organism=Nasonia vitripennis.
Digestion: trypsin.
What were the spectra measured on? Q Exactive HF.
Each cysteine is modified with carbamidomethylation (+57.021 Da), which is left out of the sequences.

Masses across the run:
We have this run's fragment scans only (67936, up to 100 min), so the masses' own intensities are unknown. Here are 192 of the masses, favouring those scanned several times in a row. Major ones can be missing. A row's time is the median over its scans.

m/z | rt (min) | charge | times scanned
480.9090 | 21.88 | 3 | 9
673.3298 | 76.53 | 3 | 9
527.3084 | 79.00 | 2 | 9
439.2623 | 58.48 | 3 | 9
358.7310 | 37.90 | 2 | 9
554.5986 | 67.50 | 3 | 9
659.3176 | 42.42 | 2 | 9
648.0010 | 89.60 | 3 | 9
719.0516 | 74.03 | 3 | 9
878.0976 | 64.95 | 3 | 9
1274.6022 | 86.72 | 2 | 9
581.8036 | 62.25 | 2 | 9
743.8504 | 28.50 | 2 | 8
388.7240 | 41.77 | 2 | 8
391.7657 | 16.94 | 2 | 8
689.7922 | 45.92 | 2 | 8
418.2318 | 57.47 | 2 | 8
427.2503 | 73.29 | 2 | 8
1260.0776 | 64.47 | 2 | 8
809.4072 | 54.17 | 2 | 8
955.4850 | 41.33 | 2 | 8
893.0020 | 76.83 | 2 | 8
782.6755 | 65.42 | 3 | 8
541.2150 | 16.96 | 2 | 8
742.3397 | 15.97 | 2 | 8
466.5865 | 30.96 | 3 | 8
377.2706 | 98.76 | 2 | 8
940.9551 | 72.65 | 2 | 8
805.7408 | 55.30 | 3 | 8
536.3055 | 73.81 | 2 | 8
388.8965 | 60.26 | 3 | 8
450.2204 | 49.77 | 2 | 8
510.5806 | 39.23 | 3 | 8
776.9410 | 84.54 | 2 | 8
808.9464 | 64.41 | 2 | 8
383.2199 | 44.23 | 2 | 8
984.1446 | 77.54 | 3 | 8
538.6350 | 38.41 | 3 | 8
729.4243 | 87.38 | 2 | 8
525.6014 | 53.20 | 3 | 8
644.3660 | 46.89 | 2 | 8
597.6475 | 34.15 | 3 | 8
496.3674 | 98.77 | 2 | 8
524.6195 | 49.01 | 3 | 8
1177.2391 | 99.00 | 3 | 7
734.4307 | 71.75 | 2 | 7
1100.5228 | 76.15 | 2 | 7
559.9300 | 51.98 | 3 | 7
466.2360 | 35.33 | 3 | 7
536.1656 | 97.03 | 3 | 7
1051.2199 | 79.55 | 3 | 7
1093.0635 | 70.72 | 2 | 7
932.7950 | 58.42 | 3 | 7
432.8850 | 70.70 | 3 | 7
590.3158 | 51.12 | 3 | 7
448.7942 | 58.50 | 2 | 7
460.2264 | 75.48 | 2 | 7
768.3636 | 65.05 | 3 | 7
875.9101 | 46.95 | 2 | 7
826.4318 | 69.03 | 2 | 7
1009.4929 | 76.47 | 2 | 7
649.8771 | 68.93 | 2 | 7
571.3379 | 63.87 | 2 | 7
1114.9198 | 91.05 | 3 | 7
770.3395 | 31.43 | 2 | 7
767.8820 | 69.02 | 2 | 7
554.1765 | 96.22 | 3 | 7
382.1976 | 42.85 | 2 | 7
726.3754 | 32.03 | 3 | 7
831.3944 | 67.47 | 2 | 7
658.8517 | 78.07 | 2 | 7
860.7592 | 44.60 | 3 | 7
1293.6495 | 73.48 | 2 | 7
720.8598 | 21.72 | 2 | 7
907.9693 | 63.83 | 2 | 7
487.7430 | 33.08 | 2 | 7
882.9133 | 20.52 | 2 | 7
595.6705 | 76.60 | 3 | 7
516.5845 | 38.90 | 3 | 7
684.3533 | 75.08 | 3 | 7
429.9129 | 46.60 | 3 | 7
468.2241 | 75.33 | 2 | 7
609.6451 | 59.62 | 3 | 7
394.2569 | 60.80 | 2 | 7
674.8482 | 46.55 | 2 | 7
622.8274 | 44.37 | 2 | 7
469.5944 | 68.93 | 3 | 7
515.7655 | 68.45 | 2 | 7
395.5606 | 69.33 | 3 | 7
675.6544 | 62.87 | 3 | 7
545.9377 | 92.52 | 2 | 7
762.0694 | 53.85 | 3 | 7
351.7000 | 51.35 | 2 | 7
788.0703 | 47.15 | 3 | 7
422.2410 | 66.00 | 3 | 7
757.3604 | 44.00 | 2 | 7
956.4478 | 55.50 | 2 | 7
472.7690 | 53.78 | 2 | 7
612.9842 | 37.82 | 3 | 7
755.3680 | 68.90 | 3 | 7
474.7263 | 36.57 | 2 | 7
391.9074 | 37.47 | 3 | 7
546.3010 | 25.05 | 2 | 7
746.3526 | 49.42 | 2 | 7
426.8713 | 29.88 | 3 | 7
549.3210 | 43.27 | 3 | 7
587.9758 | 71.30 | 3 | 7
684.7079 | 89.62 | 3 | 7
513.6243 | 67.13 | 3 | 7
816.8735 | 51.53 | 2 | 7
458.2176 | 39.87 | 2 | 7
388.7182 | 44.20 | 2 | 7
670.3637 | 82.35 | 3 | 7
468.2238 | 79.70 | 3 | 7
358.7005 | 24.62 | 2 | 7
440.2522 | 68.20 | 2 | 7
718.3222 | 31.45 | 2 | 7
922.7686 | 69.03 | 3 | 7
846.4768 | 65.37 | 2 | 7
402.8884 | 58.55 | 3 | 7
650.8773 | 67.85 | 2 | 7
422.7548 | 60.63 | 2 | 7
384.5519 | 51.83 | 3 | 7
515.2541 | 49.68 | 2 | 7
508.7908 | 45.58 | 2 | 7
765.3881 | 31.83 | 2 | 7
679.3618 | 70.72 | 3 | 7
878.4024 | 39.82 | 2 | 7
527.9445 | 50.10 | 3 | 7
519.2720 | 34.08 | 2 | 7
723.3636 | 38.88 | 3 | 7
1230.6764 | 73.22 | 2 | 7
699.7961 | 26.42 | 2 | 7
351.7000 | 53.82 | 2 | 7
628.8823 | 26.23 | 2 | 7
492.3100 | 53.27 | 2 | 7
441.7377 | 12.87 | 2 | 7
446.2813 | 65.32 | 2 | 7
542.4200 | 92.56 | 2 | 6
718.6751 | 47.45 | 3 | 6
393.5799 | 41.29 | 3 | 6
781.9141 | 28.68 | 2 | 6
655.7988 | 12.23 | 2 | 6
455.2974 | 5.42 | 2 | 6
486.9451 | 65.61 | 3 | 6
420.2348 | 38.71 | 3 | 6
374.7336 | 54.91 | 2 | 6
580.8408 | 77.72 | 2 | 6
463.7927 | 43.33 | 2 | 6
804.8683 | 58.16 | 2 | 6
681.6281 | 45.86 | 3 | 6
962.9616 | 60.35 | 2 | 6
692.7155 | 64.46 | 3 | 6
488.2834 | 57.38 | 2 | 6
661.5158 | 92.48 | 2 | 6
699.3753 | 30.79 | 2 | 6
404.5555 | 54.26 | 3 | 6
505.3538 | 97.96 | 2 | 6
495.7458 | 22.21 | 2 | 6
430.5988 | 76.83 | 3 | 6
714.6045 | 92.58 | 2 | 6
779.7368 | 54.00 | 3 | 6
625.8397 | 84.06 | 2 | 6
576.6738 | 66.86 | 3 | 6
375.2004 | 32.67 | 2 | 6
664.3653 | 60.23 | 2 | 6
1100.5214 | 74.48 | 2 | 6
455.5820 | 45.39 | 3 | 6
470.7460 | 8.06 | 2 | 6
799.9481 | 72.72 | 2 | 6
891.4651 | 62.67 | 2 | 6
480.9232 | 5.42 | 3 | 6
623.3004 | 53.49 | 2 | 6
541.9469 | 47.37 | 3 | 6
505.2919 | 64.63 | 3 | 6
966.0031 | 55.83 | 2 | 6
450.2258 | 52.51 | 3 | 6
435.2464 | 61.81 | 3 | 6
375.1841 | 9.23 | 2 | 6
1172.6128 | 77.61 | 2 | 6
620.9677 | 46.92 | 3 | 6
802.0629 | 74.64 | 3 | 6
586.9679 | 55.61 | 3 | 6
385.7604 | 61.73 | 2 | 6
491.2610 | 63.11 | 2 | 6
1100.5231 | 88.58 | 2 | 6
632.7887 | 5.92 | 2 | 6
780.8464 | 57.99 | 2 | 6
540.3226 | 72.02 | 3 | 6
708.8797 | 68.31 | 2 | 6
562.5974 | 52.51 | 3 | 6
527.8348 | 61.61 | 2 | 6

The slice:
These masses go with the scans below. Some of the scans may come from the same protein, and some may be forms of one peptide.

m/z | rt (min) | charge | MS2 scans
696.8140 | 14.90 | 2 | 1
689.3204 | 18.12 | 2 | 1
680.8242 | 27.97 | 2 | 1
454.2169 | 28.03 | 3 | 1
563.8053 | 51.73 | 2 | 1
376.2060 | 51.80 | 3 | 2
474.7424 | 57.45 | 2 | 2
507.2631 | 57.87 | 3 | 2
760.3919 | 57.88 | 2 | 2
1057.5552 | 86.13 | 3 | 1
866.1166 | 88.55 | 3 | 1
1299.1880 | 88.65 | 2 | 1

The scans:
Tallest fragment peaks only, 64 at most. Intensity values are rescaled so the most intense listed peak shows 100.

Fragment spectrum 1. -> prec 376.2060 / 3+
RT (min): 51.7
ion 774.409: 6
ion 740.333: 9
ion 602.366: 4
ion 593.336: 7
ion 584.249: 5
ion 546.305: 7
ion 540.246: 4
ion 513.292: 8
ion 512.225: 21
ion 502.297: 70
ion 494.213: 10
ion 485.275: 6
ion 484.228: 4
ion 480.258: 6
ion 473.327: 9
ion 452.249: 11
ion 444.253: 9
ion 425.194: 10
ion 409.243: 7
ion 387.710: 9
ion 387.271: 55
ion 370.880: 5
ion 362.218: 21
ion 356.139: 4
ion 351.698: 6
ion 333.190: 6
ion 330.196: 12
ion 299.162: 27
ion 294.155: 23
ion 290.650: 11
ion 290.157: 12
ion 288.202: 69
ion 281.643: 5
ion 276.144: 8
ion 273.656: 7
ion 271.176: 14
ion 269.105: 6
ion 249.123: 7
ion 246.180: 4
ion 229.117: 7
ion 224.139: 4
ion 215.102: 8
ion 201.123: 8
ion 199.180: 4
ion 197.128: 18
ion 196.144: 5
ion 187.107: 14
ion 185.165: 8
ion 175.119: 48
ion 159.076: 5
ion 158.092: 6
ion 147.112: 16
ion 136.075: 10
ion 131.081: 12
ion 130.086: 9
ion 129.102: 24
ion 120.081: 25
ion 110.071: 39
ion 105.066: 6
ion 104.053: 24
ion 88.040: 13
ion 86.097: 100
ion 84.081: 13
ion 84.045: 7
Fragment assignments:
imm. L/I: 86.097
y4: 502.297
y2: 288.202
y3: 387.271
y1: 175.119
imm. H: 110.071
imm. M: 104.053
a2: 129.102
b3: 294.155
b5: 512.225
DV-28 internal: 187.107
y2-17: 271.176
imm. D: 88.040
b4: 425.194
b5-18: 494.213
b7: 740.333
DV internal: 215.102
SL internal: 201.123
b3-18: 276.144
LD internal: 229.117
HM internal: 269.105
y1-17: 158.092
y4-17: 485.275
HMS internal: 356.139
Sequences that fit:
  GVHMSLDVLR (prob. 99%)

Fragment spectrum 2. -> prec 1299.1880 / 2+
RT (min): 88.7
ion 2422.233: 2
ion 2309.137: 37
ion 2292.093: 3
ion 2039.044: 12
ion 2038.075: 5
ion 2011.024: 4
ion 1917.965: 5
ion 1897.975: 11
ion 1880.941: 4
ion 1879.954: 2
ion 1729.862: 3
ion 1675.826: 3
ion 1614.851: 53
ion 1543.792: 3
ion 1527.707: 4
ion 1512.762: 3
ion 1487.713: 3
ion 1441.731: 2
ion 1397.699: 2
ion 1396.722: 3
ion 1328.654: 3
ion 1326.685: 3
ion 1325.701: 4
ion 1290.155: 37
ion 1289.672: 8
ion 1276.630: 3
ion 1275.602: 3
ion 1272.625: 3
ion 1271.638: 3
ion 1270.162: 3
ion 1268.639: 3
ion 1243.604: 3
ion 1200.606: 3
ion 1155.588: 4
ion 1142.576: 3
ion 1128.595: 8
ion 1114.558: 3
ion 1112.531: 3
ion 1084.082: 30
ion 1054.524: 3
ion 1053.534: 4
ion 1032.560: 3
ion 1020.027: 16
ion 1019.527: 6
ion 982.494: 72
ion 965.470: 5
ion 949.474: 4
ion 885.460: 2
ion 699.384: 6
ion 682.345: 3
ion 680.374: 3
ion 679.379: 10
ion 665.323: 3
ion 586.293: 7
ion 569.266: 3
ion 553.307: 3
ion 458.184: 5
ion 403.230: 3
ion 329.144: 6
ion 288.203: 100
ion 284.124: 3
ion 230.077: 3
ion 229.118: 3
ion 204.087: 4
Fragment assignments:
y2: 288.203
b9: 982.494
y14: 1614.851
parent-17^2: 1290.155
b21: 2309.137
y19^2: 1084.082
y17: 1897.975
y5: 679.379
parent-18^2: 1289.672
b5: 586.293
b6: 699.384
b9-17: 965.470
b18: 1917.965
y17^2: 949.474
y11: 1325.701
y9: 1155.588
b10: 1053.534
y18: 2011.024
y17-17: 1880.941
b12: 1271.638
y13: 1543.792
y12: 1396.722
ID internal: 229.118
b13: 1328.654
b16: 1675.826
b6-17: 682.345
b21-17: 2292.093
y3: 403.230
b5-17: 569.266
b15: 1512.762
y15: 1729.862
PAD internal: 284.124
b11: 1200.606
y17-18: 1879.954
b14: 1441.731
b22: 2422.233
Sequences that fit:
  NSIDRLPADAFAGLAYLEYLDLR at M+1 (prob. 90%)

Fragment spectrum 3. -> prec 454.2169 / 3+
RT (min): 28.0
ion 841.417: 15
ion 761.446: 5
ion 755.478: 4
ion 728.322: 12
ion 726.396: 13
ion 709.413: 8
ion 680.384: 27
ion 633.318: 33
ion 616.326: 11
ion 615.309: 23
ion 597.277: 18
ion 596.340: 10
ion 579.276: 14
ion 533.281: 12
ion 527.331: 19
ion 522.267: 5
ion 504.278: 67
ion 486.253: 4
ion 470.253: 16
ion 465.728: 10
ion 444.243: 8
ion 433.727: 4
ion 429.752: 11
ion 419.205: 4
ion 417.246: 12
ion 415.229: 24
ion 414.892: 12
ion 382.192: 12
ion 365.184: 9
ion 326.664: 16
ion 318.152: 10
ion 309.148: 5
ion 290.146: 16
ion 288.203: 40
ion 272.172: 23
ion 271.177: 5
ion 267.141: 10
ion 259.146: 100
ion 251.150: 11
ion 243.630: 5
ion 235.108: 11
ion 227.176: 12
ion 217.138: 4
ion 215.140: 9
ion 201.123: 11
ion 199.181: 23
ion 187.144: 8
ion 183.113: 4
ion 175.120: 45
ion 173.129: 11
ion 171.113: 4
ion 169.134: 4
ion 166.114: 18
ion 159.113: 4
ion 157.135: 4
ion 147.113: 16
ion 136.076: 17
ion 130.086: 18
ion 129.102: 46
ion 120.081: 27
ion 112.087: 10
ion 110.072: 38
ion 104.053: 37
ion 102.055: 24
Fragment assignments:
y4: 504.278
y1: 175.120
y2: 288.203
imm. H: 110.072
imm. M: 104.053
y5: 633.318
imm. E: 102.055
y10^2: 615.309
b5: 597.277
b5-18: 579.276
b6: 728.322
y3: 417.246
b3: 382.192
imm. R-17: 112.087
y2-17: 271.177
a2: 217.138
Sequences that fit:
  MIHSQMESEIR (prob. 99%)

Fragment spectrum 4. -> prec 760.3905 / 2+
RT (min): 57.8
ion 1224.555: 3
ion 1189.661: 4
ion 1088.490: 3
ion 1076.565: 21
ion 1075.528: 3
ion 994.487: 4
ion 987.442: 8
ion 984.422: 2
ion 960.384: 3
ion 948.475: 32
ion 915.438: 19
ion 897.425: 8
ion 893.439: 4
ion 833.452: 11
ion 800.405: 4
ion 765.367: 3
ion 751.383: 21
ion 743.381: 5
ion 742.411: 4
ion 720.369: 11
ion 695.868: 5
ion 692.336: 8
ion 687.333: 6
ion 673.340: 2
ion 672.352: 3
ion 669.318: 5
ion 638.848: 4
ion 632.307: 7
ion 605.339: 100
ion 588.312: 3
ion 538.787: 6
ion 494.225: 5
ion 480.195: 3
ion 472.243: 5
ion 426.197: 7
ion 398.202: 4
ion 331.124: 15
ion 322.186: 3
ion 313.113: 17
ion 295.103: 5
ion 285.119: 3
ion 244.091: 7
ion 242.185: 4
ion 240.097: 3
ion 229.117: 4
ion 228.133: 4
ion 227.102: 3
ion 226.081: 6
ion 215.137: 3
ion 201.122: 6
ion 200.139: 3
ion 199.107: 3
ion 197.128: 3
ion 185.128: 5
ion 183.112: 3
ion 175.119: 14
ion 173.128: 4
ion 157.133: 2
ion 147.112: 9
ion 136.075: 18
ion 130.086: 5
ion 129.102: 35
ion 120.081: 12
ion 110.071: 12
Fragment assignments:
y5: 605.339
y8: 948.475
y9: 1076.565
parent-18^2: 751.383
b8: 915.438
b3-18: 313.113
b3: 331.124
y1: 175.119
imm. F: 120.081
y7: 833.452
y6: 720.369
b8-18: 897.425
b2: 244.091
b4-18: 426.197
y9^2: 538.787
b6: 687.333
SL internal: 201.122
b2-18: 226.081
b6-18: 669.318
y12^2: 695.868
y11^2: 638.848
b7: 800.405
b9-18: 994.487
y10: 1189.661
SL-28 internal: 173.128
DI internal: 229.117
LK internal: 242.185
SL-18 internal: 183.112
y2: 322.186
y5-17: 588.312
b12^2: 673.340
Sequences that fit:
  ENSLKDIDPSVFR (prob. 99%)

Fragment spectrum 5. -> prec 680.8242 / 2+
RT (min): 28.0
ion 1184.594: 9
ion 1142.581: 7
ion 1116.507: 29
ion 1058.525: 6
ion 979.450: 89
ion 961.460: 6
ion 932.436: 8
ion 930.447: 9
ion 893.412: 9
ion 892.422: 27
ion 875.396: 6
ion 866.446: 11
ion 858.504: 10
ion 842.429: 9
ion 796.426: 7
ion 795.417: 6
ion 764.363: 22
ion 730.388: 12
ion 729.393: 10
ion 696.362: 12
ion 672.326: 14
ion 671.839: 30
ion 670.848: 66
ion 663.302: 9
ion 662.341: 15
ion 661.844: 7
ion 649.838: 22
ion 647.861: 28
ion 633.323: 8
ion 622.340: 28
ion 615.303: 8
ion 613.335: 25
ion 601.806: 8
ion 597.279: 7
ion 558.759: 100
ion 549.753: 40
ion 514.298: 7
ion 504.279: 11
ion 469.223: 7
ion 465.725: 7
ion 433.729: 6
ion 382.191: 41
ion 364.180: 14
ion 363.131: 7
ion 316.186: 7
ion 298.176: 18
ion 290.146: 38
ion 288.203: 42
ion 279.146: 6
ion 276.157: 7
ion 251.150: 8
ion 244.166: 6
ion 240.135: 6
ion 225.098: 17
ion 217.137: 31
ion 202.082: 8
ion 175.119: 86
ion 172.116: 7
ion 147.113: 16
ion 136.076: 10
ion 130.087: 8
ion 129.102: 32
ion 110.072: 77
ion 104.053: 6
The same neutral mass as scan 3, at another charge and at about the same time. The peaks in common include that scan's b3, b5, y1, y2, y4, y5 and y10^2.
Fragment assignments:
y9^2: 558.759
y8: 979.450
y1: 175.119
imm. H: 110.072
y2: 288.203
b3: 382.191
y9-18^2: 549.753
a2: 217.137
y9: 1116.507
y7: 892.422
y6: 764.363
HS internal: 225.098
b3-18: 364.180
y4: 504.279
y10^2: 615.303
y5: 633.323
IH internal: 251.150
b5: 597.279
b4: 469.223
y7-17: 875.396
imm. M: 104.053
Sequences that fit:
  MIHSQMESEIR (prob. 99%)

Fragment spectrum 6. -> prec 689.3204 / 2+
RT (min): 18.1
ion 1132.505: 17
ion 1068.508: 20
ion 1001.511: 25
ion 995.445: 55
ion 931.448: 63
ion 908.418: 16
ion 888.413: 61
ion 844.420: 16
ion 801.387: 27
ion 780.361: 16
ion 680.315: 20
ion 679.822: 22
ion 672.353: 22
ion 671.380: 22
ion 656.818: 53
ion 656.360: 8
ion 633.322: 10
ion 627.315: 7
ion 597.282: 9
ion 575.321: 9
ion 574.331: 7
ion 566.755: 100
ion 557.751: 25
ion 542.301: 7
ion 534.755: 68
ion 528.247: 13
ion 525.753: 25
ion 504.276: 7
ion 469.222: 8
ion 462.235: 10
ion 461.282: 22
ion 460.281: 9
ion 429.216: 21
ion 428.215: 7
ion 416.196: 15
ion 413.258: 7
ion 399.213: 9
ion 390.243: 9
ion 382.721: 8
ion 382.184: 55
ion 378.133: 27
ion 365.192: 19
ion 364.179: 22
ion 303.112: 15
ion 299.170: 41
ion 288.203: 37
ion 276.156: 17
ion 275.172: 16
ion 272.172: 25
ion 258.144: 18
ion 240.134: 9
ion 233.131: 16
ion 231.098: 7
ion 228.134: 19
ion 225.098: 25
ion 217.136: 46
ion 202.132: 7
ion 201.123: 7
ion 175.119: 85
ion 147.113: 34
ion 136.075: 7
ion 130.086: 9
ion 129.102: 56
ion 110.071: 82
Fragment assignments:
y9^2: 566.755
y1: 175.119
imm. H: 110.071
y9-64^2: 534.755
y8-64: 931.448
y8: 995.445
parent-64^2: 656.818
a2: 217.136
y2: 288.203
y9-18^2: 557.751
HS internal: 225.098
b3-18: 364.179
parent-18^2: 679.822
y9-64: 1068.508
b6-64: 680.315
y9: 1132.505
y7-64: 844.420
y7: 908.418
y6: 780.361
y5: 633.322
b5: 597.282
b4: 469.222
y4: 504.276
Sequences that fit:
  MIHSQM[+15.9949]ESEIR at M+1 (prob. 99%)

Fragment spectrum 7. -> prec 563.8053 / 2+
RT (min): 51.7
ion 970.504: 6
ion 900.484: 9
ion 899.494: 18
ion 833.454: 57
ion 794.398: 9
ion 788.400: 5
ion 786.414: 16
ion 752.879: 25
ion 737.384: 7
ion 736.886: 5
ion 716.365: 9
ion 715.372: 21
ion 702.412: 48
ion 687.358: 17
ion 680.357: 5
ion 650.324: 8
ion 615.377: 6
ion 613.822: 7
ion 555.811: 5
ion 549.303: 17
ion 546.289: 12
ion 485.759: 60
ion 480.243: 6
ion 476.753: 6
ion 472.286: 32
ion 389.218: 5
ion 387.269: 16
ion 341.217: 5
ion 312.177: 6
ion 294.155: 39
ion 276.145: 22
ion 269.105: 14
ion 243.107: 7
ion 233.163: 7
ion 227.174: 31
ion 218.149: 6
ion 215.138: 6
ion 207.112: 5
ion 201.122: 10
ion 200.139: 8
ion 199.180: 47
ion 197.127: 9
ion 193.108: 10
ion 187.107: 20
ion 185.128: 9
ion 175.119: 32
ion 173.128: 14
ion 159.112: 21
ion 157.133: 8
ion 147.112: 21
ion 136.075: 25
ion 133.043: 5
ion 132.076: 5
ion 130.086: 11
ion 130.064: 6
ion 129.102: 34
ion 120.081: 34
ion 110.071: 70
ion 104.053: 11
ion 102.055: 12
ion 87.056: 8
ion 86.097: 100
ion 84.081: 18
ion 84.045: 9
The same neutral mass as scan 1, at another charge and at about the same time. The peaks in common include scan 1's b3, y1 and y3.
Fragment assignments:
imm. L/I: 86.097
imm. H: 110.071
y8^2: 485.759
y7: 833.454
y6: 702.412
b3: 294.155
a2: 129.102
y1: 175.119
b3-18: 276.145
y3: 387.269
HM internal: 269.105
SL-28 internal: 173.128
imm. M: 104.053
SL internal: 201.122
y8: 970.504
y5: 615.377
b9^2: 476.753
Sequences that fit:
  GVHMSLDVLR (prob. 99%)

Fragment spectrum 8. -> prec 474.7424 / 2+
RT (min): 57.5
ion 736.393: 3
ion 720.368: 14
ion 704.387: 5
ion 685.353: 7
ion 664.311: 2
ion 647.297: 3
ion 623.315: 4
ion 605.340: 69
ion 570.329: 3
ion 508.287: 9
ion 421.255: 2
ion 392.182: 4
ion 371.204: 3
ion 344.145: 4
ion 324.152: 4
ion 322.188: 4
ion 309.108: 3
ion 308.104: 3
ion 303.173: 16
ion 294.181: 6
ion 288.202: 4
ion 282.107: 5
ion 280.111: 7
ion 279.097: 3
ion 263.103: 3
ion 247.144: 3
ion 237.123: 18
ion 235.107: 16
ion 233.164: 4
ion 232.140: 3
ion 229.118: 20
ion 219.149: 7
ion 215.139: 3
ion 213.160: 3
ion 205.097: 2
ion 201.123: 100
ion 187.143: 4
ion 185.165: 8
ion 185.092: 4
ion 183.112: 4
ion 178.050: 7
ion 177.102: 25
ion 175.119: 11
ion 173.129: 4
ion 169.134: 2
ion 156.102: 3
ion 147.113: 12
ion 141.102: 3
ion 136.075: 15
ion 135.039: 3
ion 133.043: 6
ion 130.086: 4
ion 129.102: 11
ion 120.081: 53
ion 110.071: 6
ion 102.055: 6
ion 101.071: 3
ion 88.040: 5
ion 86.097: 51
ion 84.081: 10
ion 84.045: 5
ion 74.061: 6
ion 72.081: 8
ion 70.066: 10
Relative to scan 4, this peptide measures about 571.30 Da lighter. Shared peaks include scan 4's y1, y2, y5 and y6. Shifted by that mass: that scan's b8 to 344.145 (b3 here).
Fragment assignments:
a2: 201.123
y5: 605.340
imm. F: 120.081
imm. L/I: 86.097
b2: 229.118
y5^2: 303.173
y6: 720.368
y1: 175.119
imm. P: 70.066
y4: 508.287
imm. V: 72.081
VF-28 internal: 219.149
a1: 88.040
b3: 344.145
y2: 322.188
PS internal: 185.092
VF internal: 247.144
y3: 421.255
Sequences that fit:
  DIDPSVFR (prob. 99%)

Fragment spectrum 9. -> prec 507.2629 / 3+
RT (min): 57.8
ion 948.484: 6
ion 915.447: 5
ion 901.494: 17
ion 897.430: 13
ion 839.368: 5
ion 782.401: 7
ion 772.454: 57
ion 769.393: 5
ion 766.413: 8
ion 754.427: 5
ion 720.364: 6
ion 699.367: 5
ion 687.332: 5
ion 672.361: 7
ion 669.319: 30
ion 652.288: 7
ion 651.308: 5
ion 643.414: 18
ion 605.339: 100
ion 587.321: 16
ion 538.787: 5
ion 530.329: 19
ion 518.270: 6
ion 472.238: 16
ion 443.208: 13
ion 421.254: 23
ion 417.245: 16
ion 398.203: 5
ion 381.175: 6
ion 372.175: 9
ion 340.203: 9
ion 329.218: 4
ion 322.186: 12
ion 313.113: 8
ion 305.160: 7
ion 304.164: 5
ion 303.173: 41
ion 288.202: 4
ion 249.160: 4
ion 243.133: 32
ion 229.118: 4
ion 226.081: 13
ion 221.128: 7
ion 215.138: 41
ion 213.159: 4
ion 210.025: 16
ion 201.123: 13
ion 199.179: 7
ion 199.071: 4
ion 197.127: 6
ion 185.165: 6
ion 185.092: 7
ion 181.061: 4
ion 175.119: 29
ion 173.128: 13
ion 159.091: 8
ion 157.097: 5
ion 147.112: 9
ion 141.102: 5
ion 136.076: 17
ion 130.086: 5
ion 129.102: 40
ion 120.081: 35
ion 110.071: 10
Same neutral mass as scan 4, in a different charge state and at about the same time. Recurring here: scan 4's b6, b8, y1, y2, y5, y6, y8 and y9^2.
Fragment assignments:
y5: 605.339
y5^2: 303.173
imm. F: 120.081
b6-18: 669.319
y1: 175.119
y3: 421.254
KDID internal: 472.238
y5-18: 587.321
b8-18: 897.430
SL internal: 201.123
b2-18: 226.081
SL-28 internal: 173.128
y2: 322.186
b3-18: 313.113
b7-18: 782.401
y2-17: 305.160
PS internal: 185.092
y8: 948.484
y6: 720.364
y9^2: 538.787
b6: 687.332
b8: 915.447
PS-28 internal: 157.097
DI internal: 229.118
SLK internal: 329.218
Sequences that fit:
  ENSLKDIDPSVFR (prob. 99%)
Likely interfering peptide: LEELILER [z=2] - b2 243.133, b3 372.175, y3 417.245, y4 530.329, y5 643.414, y6 772.454, y7 901.494

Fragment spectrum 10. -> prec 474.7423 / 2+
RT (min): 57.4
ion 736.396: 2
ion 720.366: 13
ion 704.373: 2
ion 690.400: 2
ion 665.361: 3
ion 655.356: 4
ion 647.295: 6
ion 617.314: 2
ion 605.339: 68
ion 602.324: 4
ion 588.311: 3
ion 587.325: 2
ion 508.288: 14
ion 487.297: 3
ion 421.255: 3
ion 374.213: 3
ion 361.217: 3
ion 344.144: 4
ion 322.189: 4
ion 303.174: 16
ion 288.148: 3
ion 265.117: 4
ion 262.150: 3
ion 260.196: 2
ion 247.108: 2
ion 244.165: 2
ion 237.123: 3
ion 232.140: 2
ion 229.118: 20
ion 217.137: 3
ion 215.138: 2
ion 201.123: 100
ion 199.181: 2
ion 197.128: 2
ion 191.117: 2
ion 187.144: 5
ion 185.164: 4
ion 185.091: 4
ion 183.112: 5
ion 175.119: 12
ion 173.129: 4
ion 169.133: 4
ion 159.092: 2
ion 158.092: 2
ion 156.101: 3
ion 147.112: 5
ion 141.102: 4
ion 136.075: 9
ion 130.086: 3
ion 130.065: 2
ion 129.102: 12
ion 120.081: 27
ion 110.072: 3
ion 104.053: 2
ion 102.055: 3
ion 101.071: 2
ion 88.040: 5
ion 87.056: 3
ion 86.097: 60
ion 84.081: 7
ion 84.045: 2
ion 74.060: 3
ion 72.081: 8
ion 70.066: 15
Same precursor as scan 8 and at about the same time. Recurring here: that scan's b3, y1, y2, y3, y4, y5, y5^2 and y6.
Fragment assignments:
a2: 201.123
y5: 605.339
imm. L/I: 86.097
imm. F: 120.081
b2: 229.118
y5^2: 303.174
imm. P: 70.066
y4: 508.288
y6: 720.366
y1: 175.119
imm. V: 72.081
a1: 88.040
PS internal: 185.091
y2: 322.189
b3: 344.144
y5-17: 588.311
y3: 421.255
y1-17: 158.092
y5-18: 587.325
Sequences that fit:
  DIDPSVFR (prob. 99%)

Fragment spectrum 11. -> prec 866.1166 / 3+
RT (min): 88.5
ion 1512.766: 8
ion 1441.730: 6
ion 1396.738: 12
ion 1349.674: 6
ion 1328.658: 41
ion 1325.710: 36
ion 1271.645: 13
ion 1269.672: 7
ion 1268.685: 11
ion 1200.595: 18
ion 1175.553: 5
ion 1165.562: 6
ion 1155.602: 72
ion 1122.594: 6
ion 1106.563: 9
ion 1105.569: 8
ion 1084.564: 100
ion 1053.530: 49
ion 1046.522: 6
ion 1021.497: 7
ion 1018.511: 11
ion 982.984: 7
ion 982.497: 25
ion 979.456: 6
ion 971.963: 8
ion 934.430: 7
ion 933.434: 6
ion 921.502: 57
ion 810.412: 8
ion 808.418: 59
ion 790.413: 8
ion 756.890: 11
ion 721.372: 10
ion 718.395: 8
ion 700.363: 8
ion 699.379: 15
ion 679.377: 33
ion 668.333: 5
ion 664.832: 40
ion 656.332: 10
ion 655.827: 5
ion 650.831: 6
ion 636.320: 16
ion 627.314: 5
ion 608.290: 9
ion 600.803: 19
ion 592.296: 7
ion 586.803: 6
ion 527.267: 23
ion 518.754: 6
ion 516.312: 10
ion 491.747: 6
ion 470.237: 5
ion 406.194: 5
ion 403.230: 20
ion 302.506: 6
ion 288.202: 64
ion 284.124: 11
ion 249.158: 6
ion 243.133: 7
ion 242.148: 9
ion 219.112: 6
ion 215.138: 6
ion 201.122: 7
Fragment assignments:
y8: 1084.564
y9: 1155.602
y2: 288.202
y6: 808.418
y7: 921.502
b10: 1053.530
b13: 1328.658
b13^2: 664.832
y11: 1325.710
y5: 679.377
b9: 982.497
b10^2: 527.267
y3: 403.230
b11^2: 600.803
b11: 1200.595
b12^2: 636.320
b6: 699.379
b12: 1271.645
y12: 1396.738
y10: 1268.685
b15^2: 756.890
PAD internal: 284.124
b14^2: 721.372
y4: 516.312
AGL internal: 242.148
b15: 1512.766
y6-18: 790.413
SI internal: 201.122
LE internal: 243.133
b11-17^2: 592.296
b9^2: 491.747
AF internal: 219.112
LE-28 internal: 215.138
b10-17^2: 518.754
b14: 1441.730
b12-18^2: 627.314
b13-18^2: 655.827
YLE internal: 406.194
Sequences that fit:
  NSIDRLPADAFAGLAYLEYLDLR (prob. 99%)

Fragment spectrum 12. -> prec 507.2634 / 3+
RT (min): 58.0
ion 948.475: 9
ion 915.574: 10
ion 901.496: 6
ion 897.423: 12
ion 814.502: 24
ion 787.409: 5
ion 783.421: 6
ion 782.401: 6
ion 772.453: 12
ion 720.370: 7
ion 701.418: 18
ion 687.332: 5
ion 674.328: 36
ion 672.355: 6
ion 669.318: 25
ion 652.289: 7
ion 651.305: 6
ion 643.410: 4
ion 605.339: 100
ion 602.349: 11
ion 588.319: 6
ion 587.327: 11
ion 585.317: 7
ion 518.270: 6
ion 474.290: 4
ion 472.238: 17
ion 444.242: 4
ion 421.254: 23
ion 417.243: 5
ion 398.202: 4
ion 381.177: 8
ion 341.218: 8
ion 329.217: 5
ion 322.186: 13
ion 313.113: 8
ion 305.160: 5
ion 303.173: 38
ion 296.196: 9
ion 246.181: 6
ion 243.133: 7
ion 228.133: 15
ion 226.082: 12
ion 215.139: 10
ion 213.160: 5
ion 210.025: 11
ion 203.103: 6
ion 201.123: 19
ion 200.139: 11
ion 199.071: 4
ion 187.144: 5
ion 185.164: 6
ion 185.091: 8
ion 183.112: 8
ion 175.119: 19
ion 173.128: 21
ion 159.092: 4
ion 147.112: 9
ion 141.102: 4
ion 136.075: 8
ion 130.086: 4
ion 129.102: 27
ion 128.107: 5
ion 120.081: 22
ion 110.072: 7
Same precursor as scan 9 and at about the same time. Recurring here: that scan's b6, y1, y2, y3, y5, y5^2, y6 and y8.
Fragment assignments:
y5: 605.339
y5^2: 303.173
b6-18: 669.318
y3: 421.254
imm. F: 120.081
SL-28 internal: 173.128
SL internal: 201.123
y1: 175.119
KDID internal: 472.238
y2: 322.186
b2-18: 226.082
b8-18: 897.423
y5-18: 587.327
y8: 948.475
b3-18: 313.113
PS internal: 185.091
SL-18 internal: 183.112
y6: 720.370
b7-18: 782.401
y2-17: 305.160
SLK internal: 329.217
b6: 687.332
SLKD internal: 444.242
Sequences that fit:
  ENSLKDIDPSVFR (prob. 99%)
Likely interfering peptide: LEELILER [z=2] - b2 243.133, y3 417.243, y5 643.410, y6 772.453, y7 901.496

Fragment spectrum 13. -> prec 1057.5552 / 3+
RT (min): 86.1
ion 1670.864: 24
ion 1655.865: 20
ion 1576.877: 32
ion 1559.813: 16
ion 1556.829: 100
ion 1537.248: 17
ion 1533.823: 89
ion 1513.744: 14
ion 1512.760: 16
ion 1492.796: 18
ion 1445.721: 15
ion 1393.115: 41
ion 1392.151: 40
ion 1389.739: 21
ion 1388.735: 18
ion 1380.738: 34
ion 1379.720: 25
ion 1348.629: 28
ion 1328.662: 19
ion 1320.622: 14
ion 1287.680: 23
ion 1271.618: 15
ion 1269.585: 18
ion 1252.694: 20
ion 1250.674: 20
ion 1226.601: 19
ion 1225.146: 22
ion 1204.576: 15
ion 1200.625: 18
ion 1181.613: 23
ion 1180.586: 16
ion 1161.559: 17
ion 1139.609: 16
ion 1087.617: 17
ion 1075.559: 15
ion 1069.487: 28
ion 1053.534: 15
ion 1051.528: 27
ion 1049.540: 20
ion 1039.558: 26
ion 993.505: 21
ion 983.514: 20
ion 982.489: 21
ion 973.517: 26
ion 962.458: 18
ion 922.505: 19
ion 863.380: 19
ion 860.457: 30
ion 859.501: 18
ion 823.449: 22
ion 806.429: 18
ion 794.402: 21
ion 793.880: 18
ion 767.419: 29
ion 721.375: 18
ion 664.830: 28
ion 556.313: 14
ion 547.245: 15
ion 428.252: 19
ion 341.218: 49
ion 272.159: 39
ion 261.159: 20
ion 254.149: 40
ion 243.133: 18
Fragment assignments:
b13^2: 664.830
y11: 1379.720
b9: 982.489
y18-17^2: 1049.540
y13: 1655.865
y10: 1250.674
b13: 1328.662
y12: 1492.796
y7: 859.501
b14^2: 721.375
y9: 1087.617
b15: 1512.760
b10: 1053.534
b26-18^2: 1445.721
Sequences that fit:
  NSIDRLPADAFAGLAYLEYLDLRENSLK at M+3 (prob. 90%)

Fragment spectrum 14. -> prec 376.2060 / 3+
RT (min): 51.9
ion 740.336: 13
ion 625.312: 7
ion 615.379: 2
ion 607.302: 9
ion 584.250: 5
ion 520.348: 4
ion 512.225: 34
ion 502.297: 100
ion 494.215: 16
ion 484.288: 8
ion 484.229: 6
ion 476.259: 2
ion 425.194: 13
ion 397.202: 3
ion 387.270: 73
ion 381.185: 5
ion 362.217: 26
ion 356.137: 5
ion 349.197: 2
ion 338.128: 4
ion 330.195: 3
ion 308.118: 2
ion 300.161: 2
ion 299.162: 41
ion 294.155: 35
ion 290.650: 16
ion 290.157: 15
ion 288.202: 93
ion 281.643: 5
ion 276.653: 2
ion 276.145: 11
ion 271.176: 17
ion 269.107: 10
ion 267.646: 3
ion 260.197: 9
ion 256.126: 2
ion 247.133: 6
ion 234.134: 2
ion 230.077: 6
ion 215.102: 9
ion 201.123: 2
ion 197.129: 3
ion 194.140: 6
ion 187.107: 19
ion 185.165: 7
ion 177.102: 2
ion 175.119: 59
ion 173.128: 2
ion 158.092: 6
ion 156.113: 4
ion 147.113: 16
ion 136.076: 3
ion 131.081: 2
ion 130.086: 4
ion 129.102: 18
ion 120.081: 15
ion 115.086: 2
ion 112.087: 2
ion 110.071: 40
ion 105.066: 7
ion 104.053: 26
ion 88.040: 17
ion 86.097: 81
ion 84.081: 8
Same precursor as scan 1 and at about the same time. Recurring here: scan 1's b3, b4, b5, b7, y1, y2, y3 and y4.
Fragment assignments:
y4: 502.297
y2: 288.202
imm. L/I: 86.097
y3: 387.270
y1: 175.119
imm. H: 110.071
b3: 294.155
b5: 512.225
imm. M: 104.053
DV-28 internal: 187.107
a2: 129.102
y2-17: 271.176
imm. D: 88.040
b5-18: 494.215
b7: 740.336
b4: 425.194
b3-18: 276.145
HM internal: 269.107
b6-18: 607.302
DV internal: 215.102
y4-18: 484.288
b6: 625.312
y3^2: 194.140
a5: 484.229
y1-17: 158.092
HMS internal: 356.137
HMS-18 internal: 338.128
a4: 397.202
SL internal: 201.123
SL-28 internal: 173.128
y5: 615.379
imm. R-17: 112.087
Sequences that fit:
  GVHMSLDVLR (prob. 99%)

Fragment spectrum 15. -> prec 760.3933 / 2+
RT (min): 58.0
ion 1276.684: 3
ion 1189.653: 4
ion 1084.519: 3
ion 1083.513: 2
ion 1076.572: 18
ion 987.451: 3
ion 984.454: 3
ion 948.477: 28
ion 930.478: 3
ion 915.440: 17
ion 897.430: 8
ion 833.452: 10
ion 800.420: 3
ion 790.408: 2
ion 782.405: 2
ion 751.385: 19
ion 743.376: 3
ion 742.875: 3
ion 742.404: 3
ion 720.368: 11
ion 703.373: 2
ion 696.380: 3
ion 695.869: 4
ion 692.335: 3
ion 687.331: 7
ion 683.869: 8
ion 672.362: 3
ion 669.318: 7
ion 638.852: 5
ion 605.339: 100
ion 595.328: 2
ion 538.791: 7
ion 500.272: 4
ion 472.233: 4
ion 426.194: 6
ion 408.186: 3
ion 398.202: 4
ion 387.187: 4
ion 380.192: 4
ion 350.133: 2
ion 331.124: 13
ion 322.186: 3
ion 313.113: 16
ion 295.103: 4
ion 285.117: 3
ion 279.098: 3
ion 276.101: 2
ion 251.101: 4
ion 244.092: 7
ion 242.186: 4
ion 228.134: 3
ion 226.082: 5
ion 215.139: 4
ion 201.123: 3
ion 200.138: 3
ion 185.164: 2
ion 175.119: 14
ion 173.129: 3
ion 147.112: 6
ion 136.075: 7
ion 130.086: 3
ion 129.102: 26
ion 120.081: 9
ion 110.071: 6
The same neutral mass as scan 12, in a different charge state and at about the same time. Shared peaks include that scan's b6, y1, y2, y5, y6 and y8.
Fragment assignments:
y5: 605.339
y8: 948.477
parent-18^2: 751.385
y9: 1076.572
b8: 915.440
b3-18: 313.113
y1: 175.119
b3: 331.124
y6: 720.368
y7: 833.452
imm. F: 120.081
b8-18: 897.430
b2: 244.092
y9^2: 538.791
b6: 687.331
b6-18: 669.318
b4-18: 426.194
b2-18: 226.082
y11^2: 638.852
y12^2: 695.869
LK internal: 242.186
y10: 1189.653
SL internal: 201.123
y2: 322.186
b7: 800.420
y11: 1276.684
SL-28 internal: 173.129
y8-18: 930.478
y10^2: 595.328
b7-18: 782.405
Sequences that fit:
  ENSLKDIDPSVFR (prob. 99%)

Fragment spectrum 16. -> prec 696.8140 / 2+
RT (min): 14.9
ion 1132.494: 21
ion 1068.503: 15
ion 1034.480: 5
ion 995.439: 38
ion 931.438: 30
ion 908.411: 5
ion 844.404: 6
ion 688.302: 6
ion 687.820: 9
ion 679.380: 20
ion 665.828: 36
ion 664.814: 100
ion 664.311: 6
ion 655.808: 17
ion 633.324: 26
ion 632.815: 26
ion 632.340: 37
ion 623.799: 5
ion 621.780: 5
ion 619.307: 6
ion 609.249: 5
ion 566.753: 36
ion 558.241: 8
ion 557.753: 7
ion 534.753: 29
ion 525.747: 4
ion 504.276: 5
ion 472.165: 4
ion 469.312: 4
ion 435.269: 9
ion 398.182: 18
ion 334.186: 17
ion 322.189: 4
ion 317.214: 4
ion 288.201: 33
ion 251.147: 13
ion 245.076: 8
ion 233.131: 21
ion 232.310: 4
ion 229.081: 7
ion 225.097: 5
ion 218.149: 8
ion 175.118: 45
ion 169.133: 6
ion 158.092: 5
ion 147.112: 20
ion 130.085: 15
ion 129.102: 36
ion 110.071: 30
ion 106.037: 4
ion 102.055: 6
Against scan 5, the neutral mass is about 31.98 Da heavier. Recurring here: that scan's y1, y2, y4 and y5.
Fragment assignments:
parent-64^2: 664.814
y1: 175.118
y8: 995.439
y9^2: 566.753
y2: 288.201
imm. H: 110.071
y8-64: 931.438
y9-64^2: 534.753
y5: 633.324
a2: 233.131
y9: 1132.494
b3: 398.182
b3-64: 334.186
y9-64: 1068.503
y9-17^2: 558.241
y9-18^2: 557.753
imm. E: 102.055
parent-17^2: 688.302
y1-17: 158.092
y7: 908.411
y4: 504.276
Sequences that fit:
  M[+15.9949]IHSQM[+15.9949]ESEIR (prob. 99%)

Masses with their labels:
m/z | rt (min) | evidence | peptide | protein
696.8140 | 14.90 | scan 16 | M[+15.9949]IHSQM[+15.9949]ESEIR | Chaoptin (A0A7M7GB86)
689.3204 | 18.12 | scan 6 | MIHSQM[+15.9949]ESEIR at M+1 | Chaoptin (A0A7M7GB86)
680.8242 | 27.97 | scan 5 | MIHSQMESEIR | Chaoptin (A0A7M7GB86)
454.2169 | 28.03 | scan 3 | MIHSQMESEIR | Chaoptin (A0A7M7GB86)
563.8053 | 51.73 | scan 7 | GVHMSLDVLR | Chaoptin (A0A7M7GB86)
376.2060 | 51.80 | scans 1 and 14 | GVHMSLDVLR | Chaoptin (A0A7M7GB86)
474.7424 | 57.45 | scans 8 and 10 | DIDPSVFR | Chaoptin (A0A7M7GB86)
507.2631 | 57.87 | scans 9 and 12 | ENSLKDIDPSVFR | Chaoptin (A0A7M7GB86)
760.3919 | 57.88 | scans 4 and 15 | ENSLKDIDPSVFR | Chaoptin (A0A7M7GB86)
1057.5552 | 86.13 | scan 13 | NSIDRLPADAFAGLAYLEYLDLRENSLK at M+3 | Chaoptin (A0A7M7GB86)
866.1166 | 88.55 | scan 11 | NSIDRLPADAFAGLAYLEYLDLR | Chaoptin (A0A7M7GB86)
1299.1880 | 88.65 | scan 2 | NSIDRLPADAFAGLAYLEYLDLR at M+1 | Chaoptin (A0A7M7GB86)

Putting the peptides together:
- Scans 1, 2, 3, 4, 5, 6, 7, 8, 9, 10, 11, 12, 13, 14, 15 and 16: 6 peptides of Chaoptin (A0A7M7GB86). These scans cover residues 181-216 and 259-279 of its 1295 residues.